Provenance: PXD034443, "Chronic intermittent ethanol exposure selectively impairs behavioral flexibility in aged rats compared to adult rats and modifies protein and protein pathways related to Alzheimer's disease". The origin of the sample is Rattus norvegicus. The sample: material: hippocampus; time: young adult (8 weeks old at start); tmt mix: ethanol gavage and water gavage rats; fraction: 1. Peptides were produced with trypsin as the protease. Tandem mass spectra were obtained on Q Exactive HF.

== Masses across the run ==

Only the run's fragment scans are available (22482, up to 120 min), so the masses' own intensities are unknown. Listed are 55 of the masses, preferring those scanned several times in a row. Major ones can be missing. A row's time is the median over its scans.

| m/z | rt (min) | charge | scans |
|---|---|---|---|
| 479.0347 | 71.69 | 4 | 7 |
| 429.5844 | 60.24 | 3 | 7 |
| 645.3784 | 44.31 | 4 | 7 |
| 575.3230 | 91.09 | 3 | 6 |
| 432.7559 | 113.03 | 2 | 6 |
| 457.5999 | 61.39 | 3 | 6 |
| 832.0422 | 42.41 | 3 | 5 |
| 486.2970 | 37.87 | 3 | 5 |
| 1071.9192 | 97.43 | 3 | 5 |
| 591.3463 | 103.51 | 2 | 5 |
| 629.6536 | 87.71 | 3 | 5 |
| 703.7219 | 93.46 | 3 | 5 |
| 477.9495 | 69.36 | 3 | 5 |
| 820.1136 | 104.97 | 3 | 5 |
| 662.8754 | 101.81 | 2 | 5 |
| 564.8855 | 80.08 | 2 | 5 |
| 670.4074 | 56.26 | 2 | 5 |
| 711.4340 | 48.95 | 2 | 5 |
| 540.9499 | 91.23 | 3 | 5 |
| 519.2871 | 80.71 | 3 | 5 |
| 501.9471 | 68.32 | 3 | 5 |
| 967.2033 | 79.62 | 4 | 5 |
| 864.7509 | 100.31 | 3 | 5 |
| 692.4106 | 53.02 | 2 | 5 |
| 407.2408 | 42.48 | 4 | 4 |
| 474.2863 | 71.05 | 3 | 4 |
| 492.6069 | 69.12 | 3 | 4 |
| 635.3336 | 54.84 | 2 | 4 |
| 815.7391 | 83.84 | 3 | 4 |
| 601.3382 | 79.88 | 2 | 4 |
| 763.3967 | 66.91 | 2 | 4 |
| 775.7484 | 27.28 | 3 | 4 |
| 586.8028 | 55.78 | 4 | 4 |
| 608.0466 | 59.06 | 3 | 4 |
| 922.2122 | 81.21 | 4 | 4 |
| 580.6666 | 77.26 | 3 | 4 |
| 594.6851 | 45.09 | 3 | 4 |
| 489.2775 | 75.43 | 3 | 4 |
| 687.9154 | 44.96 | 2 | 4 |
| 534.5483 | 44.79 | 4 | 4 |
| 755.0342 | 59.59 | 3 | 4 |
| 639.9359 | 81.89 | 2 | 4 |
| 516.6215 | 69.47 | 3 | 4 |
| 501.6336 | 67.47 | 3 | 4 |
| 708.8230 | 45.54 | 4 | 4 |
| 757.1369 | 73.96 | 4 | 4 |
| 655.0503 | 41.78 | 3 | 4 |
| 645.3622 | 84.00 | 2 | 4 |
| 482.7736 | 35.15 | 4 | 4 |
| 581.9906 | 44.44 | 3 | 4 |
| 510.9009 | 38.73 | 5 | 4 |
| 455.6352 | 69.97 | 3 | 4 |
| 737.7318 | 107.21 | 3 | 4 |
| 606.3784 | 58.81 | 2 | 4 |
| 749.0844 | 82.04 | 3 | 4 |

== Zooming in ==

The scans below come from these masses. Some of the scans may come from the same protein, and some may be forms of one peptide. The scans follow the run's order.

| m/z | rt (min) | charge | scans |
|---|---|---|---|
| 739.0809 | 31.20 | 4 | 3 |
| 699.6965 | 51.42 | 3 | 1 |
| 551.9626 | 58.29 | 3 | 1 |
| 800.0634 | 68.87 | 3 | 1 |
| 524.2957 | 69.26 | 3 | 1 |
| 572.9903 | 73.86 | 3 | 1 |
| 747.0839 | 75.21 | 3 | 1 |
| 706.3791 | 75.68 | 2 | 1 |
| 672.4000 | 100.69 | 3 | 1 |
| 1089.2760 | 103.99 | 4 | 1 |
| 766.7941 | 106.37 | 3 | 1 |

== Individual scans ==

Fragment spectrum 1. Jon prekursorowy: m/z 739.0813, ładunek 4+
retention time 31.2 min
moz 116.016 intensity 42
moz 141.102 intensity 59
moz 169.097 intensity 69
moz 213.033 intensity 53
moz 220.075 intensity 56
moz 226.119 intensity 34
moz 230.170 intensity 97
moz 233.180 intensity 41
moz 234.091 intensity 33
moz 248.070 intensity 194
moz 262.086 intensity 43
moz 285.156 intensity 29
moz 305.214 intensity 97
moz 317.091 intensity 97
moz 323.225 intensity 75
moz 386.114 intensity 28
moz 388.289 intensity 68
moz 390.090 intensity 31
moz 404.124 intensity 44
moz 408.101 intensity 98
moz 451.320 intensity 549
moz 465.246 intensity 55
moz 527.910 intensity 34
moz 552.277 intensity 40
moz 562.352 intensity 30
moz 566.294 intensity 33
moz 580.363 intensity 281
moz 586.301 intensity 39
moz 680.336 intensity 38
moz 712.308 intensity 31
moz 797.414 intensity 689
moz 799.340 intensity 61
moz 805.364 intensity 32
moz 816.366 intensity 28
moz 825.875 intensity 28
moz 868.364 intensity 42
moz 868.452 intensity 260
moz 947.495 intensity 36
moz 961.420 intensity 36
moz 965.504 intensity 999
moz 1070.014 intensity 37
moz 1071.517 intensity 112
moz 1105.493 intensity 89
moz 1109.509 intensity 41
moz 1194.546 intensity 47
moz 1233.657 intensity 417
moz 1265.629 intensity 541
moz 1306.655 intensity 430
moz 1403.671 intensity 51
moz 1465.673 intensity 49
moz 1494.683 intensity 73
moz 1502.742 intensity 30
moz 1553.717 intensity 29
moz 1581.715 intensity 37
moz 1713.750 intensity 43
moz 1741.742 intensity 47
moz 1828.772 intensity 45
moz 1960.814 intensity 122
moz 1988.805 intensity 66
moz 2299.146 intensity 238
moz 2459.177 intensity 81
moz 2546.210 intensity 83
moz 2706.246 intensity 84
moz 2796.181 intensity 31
Sequence: unknown

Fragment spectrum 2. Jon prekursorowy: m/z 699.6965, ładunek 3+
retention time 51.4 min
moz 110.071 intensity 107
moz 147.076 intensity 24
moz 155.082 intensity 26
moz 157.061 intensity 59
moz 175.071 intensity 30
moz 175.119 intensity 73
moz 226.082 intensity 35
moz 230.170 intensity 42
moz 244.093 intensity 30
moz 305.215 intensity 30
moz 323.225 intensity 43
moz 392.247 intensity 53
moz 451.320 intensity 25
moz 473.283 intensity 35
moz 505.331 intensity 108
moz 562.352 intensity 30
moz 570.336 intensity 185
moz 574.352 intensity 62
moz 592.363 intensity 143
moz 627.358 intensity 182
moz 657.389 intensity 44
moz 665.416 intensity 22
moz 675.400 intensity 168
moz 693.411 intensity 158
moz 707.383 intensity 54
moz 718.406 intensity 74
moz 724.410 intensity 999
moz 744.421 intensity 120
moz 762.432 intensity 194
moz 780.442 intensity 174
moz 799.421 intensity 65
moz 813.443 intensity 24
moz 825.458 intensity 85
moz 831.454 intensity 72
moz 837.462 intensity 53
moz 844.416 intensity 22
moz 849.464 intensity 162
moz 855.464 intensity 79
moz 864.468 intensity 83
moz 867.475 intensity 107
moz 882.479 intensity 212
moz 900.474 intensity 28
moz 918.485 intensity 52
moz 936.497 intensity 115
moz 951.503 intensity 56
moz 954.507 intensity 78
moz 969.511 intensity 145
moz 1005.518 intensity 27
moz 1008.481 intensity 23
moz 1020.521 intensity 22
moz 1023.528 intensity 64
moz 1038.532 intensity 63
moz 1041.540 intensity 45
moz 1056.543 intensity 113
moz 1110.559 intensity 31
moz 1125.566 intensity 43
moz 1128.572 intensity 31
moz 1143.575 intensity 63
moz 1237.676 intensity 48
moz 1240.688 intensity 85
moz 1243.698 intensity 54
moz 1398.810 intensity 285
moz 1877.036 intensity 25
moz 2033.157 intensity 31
Sequence: [TMTpro]-SLSTSSSSSSGTPGPGGLAR, probability 99%
Peak annotations:
int(SS-CO) 147.076
int(PG) 155.082
int(SS-H2O) 157.061
int(SS) 175.071
y1+ 175.119
intact tag 305.215
b1+ 392.247
y5+ 473.283
b2+ 505.331
y6+ 570.336
b3-H2O+ 574.352
b3+ 592.363
y7+ 627.358
a4+ 665.416
b4-H2O+ 675.400
b4+ 693.411
y8-NH3+ 707.383
y8+ 724.410
b5-H2O+ 762.432
b5+ 780.442
y9+ 825.458
y19-H2O++ 844.416
b6-H2O+ 849.464
y10-H2O+ 864.468
b6+ 867.475
y10+ 882.479
b7-H2O+ 936.497
y11-H2O+ 951.503
b7+ 954.507
y11+ 969.511
b8-H2O+ 1023.528
y12-H2O+ 1038.532
b8+ 1041.540
y12+ 1056.543
b9-H2O+ 1110.559
y13-H2O+ 1125.566
b9+ 1128.572
y13+ 1143.575

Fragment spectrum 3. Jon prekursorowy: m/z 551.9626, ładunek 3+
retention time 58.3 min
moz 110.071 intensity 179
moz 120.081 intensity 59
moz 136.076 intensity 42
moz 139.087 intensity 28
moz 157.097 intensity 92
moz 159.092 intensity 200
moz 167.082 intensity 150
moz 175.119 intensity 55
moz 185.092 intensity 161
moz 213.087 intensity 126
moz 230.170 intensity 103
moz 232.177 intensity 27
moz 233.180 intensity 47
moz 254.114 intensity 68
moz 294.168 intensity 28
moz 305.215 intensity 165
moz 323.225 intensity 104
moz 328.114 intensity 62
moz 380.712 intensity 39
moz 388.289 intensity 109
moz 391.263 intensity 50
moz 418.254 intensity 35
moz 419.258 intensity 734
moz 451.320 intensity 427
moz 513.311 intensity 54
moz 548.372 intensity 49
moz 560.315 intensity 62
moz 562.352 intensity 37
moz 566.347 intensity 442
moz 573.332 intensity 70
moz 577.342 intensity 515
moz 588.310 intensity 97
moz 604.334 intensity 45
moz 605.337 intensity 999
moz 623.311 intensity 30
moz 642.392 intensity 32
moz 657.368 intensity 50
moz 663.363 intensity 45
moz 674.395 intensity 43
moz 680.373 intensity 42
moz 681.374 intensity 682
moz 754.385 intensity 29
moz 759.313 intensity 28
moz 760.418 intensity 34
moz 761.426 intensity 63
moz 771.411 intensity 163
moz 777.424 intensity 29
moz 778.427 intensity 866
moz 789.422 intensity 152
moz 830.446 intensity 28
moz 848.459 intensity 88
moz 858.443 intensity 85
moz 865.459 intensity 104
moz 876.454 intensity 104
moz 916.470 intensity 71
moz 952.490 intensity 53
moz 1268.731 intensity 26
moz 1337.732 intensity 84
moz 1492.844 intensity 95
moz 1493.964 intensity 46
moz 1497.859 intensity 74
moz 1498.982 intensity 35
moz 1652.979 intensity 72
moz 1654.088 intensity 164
Sequence: [TMTpro]-NWPSSPDDK[TMTpro], probability 99%
Peak annotations:
int(PS-CO) 157.097
imm W 159.092
int(PS-H2O) 167.082
int(PS) 185.092
int(PD) 213.087
intact tag 305.215
int(PDD) 328.114
y4-H2O++ 380.712
a1+ 391.263
b1+ 419.258
y1+ 451.320
y2+ 566.347
a2+ 577.342
b2-NH3+ 588.310
b2+ 605.337
y3-H2O+ 663.363
a3+ 674.395
y3+ 681.374
y4-H2O+ 760.418
a4+ 761.426
b4-H2O+ 771.411
y4+ 778.427
b4+ 789.422
a5+ 848.459
b5-H2O+ 858.443
y5+ 865.459
b5+ 876.454
y6+ 952.490

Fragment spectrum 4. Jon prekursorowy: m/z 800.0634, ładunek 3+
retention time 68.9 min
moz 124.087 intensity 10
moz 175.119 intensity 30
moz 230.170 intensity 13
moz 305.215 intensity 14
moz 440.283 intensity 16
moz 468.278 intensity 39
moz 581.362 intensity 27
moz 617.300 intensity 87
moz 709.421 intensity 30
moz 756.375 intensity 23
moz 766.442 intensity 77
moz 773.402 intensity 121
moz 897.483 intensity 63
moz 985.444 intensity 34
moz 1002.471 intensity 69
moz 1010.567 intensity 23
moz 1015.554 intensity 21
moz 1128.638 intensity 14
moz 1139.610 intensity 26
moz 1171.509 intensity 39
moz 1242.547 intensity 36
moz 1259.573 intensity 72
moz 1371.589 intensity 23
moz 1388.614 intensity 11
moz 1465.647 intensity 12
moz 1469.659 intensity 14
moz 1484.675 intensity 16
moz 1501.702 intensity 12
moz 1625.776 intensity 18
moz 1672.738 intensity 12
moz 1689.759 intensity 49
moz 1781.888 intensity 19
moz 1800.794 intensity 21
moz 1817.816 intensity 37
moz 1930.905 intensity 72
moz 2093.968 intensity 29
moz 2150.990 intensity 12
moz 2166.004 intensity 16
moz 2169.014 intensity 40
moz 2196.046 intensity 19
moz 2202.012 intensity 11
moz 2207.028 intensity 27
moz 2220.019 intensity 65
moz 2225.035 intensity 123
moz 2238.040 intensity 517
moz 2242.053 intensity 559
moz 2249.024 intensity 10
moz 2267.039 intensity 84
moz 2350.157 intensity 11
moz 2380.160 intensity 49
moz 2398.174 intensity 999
Sequence: [TMTpro]-YLQGMLEAGEGGDRPGSGGSR, probability 99%
Peak annotations:
y1+ 175.119
intact tag 305.215
a1+ 440.283
b1+ 468.278
b2+ 581.362
y7+ 617.300
b3+ 709.421
y8-NH3+ 756.375
b4+ 766.442
y8+ 773.402
b5+ 897.483
y11-NH3+ 985.444
y11+ 1002.471
b6+ 1010.567
b7+ 1139.610
y13-NH3+ 1171.509
y14-NH3+ 1242.547
y14+ 1259.573
y15-NH3+ 1371.589
y15+ 1388.614
y16-NH3+ 1484.675
y16+ 1501.702
b13+ 1625.776
y18-NH3+ 1672.738
y18+ 1689.759
b14+ 1781.888
y19-NH3+ 1800.794
y19+ 1817.816
y20+ 1930.905
b20-NH3+ 2207.028
prec+ 2398.174

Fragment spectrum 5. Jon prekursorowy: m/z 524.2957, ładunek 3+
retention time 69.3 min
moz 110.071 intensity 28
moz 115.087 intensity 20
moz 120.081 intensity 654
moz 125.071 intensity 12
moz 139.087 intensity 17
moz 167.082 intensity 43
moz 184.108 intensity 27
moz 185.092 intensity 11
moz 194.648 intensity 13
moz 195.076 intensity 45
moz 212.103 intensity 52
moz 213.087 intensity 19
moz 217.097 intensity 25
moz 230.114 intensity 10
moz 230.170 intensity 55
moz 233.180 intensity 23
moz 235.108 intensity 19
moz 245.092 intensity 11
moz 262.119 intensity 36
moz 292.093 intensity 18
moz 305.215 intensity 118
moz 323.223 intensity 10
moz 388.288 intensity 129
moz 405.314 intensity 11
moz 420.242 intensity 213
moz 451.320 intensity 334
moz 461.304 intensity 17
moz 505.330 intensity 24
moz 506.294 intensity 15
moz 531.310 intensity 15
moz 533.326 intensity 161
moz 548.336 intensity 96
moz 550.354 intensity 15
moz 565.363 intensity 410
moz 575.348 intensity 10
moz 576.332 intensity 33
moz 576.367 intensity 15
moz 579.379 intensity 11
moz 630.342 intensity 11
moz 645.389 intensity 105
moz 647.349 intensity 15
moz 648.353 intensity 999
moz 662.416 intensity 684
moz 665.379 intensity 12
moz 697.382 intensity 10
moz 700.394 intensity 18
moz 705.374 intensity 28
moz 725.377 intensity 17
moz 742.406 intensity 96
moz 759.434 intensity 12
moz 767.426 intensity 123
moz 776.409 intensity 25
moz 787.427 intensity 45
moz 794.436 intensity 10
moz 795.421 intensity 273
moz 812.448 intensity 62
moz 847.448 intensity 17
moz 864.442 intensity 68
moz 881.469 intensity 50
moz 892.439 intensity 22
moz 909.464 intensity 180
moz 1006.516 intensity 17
Sequence: [TMTpro]-DLDFNPNK[TMTpro], probability 99%
Peak annotations:
imm F 120.081
int(NP-CO) 184.108
int(NP) 212.103
int(FN) 262.119
intact tag 305.215
b1+ 420.242
y1+ 451.320
a2+ 505.330
b2+ 533.326
y2-NH3+ 548.336
y2+ 565.363
b3-H2O+ 630.342
y3-NH3+ 645.389
b3+ 648.353
y3+ 662.416
y4-NH3+ 759.434
a4+ 767.426
b4+ 795.421
a5+ 881.469
b5-NH3+ 892.439
b5+ 909.464
b6+ 1006.516

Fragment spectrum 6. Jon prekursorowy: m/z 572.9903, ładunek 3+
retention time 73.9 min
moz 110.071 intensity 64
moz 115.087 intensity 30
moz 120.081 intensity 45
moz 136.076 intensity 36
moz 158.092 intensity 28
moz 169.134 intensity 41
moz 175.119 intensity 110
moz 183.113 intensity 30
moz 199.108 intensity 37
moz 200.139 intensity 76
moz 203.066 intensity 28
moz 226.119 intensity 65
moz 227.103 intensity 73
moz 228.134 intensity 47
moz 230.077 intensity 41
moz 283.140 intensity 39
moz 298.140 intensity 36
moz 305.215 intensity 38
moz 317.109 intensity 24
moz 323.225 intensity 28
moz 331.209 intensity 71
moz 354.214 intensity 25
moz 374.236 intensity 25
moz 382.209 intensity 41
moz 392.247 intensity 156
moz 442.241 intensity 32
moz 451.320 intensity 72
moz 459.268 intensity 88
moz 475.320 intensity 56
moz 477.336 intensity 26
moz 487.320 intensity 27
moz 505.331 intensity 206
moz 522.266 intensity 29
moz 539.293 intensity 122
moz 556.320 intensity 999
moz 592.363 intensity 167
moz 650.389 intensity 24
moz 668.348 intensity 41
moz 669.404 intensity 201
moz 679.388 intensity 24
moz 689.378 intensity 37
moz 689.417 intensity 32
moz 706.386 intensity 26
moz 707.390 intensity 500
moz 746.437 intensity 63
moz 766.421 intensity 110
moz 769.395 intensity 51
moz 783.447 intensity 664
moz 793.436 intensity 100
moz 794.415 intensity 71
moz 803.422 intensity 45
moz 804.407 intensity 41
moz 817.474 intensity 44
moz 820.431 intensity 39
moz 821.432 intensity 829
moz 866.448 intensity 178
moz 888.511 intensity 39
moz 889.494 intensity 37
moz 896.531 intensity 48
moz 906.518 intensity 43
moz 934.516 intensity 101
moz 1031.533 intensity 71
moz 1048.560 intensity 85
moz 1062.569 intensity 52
Sequence: [TMTpro]-SLSDNINLPQGVR, probability 99%
Peak annotations:
y1-NH3+ 158.092
y1+ 175.119
int(NI-CO) 200.139
int(SD) 203.066
int(PQ) 226.119
int(NI) 228.134
int(DN) 230.077
int(PQG) 283.140
intact tag 305.215
int(SDN) 317.109
y3+ 331.209
int(PQGV) 382.209
b1+ 392.247
y4-NH3+ 442.241
y4+ 459.268
a2+ 477.336
b2-H2O+ 487.320
b2+ 505.331
y5-NH3+ 539.293
y5+ 556.320
b3+ 592.363
y6+ 669.404
b4-H2O+ 689.378
b4+ 707.390
y7-NH3+ 766.421
y7+ 783.447
a5+ 793.436
b5-H2O+ 803.422
b5-NH3+ 804.407
b5+ 821.432
y8+ 896.531
a6+ 906.518
b6+ 934.516
b7-NH3+ 1031.533
b7+ 1048.560

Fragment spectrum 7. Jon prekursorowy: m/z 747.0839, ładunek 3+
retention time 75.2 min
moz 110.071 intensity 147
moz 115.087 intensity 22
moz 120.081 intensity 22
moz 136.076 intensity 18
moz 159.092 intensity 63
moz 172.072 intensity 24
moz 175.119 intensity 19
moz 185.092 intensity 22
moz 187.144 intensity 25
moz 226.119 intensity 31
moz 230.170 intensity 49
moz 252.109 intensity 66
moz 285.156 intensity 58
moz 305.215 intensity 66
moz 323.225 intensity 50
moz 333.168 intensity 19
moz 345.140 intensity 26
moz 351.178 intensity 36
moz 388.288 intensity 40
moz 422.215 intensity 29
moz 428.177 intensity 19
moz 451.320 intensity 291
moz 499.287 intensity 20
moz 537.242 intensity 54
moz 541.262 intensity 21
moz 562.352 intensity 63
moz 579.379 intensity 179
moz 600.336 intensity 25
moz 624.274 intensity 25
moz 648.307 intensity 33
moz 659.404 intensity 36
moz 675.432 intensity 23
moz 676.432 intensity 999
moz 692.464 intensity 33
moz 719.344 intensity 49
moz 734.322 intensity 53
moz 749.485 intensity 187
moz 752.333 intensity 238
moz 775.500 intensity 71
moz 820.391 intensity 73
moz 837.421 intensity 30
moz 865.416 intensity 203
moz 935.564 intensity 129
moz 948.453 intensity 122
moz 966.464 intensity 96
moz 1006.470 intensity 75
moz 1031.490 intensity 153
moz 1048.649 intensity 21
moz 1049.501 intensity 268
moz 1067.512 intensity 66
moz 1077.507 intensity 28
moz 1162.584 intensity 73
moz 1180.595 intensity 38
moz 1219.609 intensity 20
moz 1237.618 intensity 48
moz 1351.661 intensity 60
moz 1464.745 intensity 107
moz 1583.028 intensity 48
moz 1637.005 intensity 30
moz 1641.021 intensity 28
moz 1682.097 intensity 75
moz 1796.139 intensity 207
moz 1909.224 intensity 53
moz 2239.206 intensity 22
Sequence: HNVADSQITTIGNLVPQK[TMTpro], probability 99%
Peak annotations:
imm H 110.071
int(GN) 172.072
int(PQ) 226.119
b2+ 252.109
int(NVA) 285.156
intact tag 305.215
b3-H2O+ 333.168
b3+ 351.178
b4+ 422.215
y1+ 451.320
b5+ 537.242
y2-NH3+ 562.352
y2+ 579.379
b6+ 624.274
y3-NH3+ 659.404
y3+ 676.432
b7-H2O+ 734.322
b7+ 752.333
y4+ 775.500
a8+ 837.421
b8+ 865.416
b9-H2O+ 948.453
b9+ 966.464
b10-H2O+ 1049.501
b10+ 1067.512
b11-H2O+ 1162.584
b11+ 1180.595
b12-H2O+ 1219.609
b12+ 1237.618
b13+ 1351.661
b14+ 1464.745

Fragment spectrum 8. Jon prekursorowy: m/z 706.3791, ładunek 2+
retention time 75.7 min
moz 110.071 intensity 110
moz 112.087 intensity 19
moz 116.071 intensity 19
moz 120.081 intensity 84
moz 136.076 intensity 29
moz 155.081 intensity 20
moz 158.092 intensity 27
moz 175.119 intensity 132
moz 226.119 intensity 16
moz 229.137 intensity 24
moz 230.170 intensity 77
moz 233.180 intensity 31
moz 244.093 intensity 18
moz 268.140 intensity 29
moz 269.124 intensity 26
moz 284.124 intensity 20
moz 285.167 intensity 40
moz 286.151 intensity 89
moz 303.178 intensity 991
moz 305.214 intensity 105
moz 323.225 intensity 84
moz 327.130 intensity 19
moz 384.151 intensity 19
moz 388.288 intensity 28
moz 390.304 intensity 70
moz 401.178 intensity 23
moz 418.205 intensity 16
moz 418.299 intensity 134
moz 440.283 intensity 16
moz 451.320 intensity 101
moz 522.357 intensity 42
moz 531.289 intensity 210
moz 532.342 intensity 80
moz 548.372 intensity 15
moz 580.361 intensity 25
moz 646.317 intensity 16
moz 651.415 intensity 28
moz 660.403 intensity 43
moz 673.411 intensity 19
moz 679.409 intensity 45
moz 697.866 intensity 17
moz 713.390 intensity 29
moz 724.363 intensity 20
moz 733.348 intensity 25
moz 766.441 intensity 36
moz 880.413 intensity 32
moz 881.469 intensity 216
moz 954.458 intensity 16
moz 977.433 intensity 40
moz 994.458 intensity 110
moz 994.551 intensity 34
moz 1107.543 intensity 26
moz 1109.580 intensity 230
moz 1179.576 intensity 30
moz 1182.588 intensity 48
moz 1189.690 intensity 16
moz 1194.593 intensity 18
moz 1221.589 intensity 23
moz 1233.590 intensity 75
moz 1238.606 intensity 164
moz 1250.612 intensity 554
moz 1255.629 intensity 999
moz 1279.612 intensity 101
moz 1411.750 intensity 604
Sequence: [TMTpro]-INFSDLDQR, probability 99%
Peak annotations:
imm R-NH3 112.087
imm F 120.081
y1-NH3+ 158.092
y1+ 175.119
int(DQ) 244.093
y2-H2O+ 285.167
y2-NH3+ 286.151
y2+ 303.178
intact tag 305.214
a1+ 390.304
y3-NH3+ 401.178
y3+ 418.205
b1+ 418.299
y4+ 531.289
b2+ 532.342
y5+ 646.317
a3+ 651.415
b3+ 679.409
prec-NH3++ 697.866
y6+ 733.348
b4+ 766.441
y7+ 880.413
b5+ 881.469
y8-NH3+ 977.433
y8+ 994.458
b6+ 994.551
b7+ 1109.580
prec+ 1411.750

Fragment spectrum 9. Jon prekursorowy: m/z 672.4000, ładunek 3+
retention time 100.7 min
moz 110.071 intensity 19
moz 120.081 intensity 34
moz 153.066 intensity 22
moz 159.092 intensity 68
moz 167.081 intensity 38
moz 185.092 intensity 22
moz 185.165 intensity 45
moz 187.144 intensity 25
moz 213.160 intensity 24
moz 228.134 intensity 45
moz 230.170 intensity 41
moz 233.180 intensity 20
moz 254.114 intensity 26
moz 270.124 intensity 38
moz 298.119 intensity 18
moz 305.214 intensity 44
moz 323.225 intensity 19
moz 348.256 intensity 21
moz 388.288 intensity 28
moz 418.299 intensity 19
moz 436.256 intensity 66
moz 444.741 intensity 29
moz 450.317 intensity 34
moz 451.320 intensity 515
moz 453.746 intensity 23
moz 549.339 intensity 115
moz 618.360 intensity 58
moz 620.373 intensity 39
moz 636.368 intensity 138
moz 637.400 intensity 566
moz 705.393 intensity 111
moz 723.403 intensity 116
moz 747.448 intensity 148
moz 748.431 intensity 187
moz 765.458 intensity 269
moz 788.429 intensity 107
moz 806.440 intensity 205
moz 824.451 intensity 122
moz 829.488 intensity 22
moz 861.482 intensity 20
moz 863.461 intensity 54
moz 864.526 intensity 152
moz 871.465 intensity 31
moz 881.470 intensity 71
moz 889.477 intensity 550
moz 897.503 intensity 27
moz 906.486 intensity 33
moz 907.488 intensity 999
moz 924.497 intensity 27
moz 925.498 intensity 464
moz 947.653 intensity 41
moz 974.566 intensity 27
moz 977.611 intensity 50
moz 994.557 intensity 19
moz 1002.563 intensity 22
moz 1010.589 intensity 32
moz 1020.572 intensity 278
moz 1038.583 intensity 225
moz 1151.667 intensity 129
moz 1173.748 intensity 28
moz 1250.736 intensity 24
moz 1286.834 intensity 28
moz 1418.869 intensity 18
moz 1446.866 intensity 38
Sequence: [TMTpro]-MLSSTTILVQWK[TMTpro], probability 99%
Peak annotations:
imm W 159.092
int(LV-CO) 185.165
int(LV) 213.160
int(VQ) 228.134
intact tag 305.214
b1+ 436.256
y1+ 451.320
b2+ 549.339
b3-H2O+ 618.360
y2-NH3+ 620.373
b3+ 636.368
y2+ 637.400
b4-H2O+ 705.393
b4+ 723.403
y3-H2O+ 747.448
y3-NH3+ 748.431
y3+ 765.458
b5-H2O+ 806.440
b5+ 824.451
y4+ 864.526
a6+ 897.503
b6-H2O+ 907.488
b6+ 925.498
y5+ 977.611
a7+ 1010.589
b7-H2O+ 1020.572
b7+ 1038.583
b8+ 1151.667
b9+ 1250.736

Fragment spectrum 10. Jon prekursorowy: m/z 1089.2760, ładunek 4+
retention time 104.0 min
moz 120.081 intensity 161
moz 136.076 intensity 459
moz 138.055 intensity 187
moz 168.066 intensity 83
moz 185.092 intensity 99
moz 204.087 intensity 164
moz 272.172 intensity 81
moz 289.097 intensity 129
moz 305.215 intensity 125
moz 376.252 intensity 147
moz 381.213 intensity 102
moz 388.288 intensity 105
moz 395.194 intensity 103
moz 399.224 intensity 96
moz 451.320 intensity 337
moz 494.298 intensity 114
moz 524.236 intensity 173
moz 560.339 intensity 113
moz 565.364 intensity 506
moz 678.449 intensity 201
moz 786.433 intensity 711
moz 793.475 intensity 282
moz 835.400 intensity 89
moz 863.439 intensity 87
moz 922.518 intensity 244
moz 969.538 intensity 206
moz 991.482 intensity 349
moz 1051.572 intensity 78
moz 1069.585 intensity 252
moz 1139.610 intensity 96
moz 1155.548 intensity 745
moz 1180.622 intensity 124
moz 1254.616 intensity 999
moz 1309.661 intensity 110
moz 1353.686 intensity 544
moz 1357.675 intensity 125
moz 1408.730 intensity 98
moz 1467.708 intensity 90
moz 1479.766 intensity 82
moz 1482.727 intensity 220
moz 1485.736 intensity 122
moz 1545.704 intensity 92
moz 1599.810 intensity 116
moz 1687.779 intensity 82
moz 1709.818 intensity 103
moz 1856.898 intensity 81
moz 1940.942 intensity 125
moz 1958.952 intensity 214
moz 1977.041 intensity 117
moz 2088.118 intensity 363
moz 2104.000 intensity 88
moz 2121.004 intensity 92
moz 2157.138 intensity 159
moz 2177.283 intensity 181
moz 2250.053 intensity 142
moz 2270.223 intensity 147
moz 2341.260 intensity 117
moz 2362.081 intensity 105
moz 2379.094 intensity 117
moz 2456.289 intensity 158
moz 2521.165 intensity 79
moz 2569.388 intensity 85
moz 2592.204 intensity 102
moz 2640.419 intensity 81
Sequence: [TMTpro]-SPLTIC[Carbamidomethyl]YPEYAGSNTYEEAAAYIQC[Carbamidomethyl]QFEDLNK[TMTpro], probability 90%
Peak annotations:
imm F 120.081
imm Y 136.076
intact tag 305.215
y1+ 451.320
y2+ 565.364
y3+ 678.449
y4+ 793.475
y5+ 922.518
y6-H2O+ 1051.572
y6+ 1069.585
b7+ 1139.610
y7-NH3+ 1180.622
y8+ 1357.675
y9+ 1485.736
b11+ 1599.810
b15-H2O+ 1940.942
b15+ 1958.952
b18-H2O+ 2362.081

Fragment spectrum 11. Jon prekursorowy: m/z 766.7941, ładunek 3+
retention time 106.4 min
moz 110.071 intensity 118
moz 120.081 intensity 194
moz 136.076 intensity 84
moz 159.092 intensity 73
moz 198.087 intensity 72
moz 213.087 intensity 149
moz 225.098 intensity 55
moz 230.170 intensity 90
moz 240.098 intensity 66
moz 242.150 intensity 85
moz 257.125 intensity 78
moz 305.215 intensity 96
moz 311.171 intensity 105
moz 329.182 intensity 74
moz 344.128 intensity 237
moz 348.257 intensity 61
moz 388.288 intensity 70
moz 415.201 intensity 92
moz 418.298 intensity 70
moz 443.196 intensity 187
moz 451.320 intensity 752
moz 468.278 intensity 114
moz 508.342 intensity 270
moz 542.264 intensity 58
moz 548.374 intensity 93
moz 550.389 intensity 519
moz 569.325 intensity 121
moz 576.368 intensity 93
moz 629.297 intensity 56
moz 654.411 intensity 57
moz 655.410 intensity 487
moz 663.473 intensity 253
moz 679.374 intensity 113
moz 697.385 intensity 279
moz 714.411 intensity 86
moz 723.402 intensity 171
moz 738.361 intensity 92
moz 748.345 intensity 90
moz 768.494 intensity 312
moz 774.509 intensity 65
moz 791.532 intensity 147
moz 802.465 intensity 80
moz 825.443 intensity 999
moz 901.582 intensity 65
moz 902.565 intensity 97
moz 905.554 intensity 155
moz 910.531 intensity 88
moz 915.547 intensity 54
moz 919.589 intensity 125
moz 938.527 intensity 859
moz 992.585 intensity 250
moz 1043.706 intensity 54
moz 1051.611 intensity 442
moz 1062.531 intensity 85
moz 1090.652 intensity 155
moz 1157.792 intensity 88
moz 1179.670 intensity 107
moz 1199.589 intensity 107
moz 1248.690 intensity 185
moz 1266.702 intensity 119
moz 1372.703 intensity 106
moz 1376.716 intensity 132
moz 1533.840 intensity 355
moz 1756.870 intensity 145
Sequence: [TMTpro]-YTQQIIQSIQQLVK[TMTpro], probability 99%
Peak annotations:
imm Y 136.076
int(QI) 242.150
int(QQ) 257.125
intact tag 305.215
int(IQS-H2O) 311.171
int(IQS) 329.182
y1+ 451.320
b1+ 468.278
y2+ 550.389
b2+ 569.325
y3+ 663.473
b3-H2O+ 679.374
b3+ 697.385
y4-NH3+ 774.509
y4+ 791.532
b4+ 825.443
y5-NH3+ 902.565
a5+ 910.531
y5+ 919.589
b5+ 938.527
b6+ 1051.611
b7+ 1179.670
b8-H2O+ 1248.690
b8+ 1266.702

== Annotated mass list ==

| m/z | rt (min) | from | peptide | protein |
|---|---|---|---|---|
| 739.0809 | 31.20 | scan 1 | unknown | - |
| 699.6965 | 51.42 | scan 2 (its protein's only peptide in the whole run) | [TMTpro]-SLSTSSSSSSGTPGPGGLAR | MELODY (rests on one peptide) |
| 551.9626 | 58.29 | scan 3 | [TMTpro]-NWPSSPDDK[TMTpro] | Pdlim4 |
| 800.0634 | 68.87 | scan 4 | [TMTpro]-YLQGMLEAGEGGDRPGSGGSR | Pdlim4 |
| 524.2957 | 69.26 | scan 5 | [TMTpro]-DLDFNPNK[TMTpro] | Eipr1 |
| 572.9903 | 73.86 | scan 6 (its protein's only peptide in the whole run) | [TMTpro]-SLSDNINLPQGVR | a variant or close relative of Dcx (rests on one peptide) |
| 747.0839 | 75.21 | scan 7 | HNVADSQITTIGNLVPQK[TMTpro] | Ptprd |
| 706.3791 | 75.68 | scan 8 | [TMTpro]-INFSDLDQR | Pcm1 |
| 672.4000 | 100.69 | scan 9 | [TMTpro]-MLSSTTILVQWK[TMTpro] | Ptprd |
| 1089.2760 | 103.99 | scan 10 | [TMTpro]-SPLTIC[Carbamidomethyl]YPEYAGSNTYEEAAAYIQC[Carbamidomethyl]QFEDLNK[TMTpro] | Gnai1 |
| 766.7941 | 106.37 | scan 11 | [TMTpro]-YTQQIIQSIQQLVK[TMTpro] | Pnpt1 |

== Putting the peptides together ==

- Scans 3 and 4: 2 peptides of PDZ and LIM domain protein 4 (Pdlim4, M0R4H5). These scans cover residues 87-95 and 218-238 of its 335 residues.
- Scans 7 and 9: 2 peptides of protein-tyrosine-phosphatase (Ptprd, A0ABK0LD14). These scans cover residues 431-442 and 472-489 of its 1929 residues.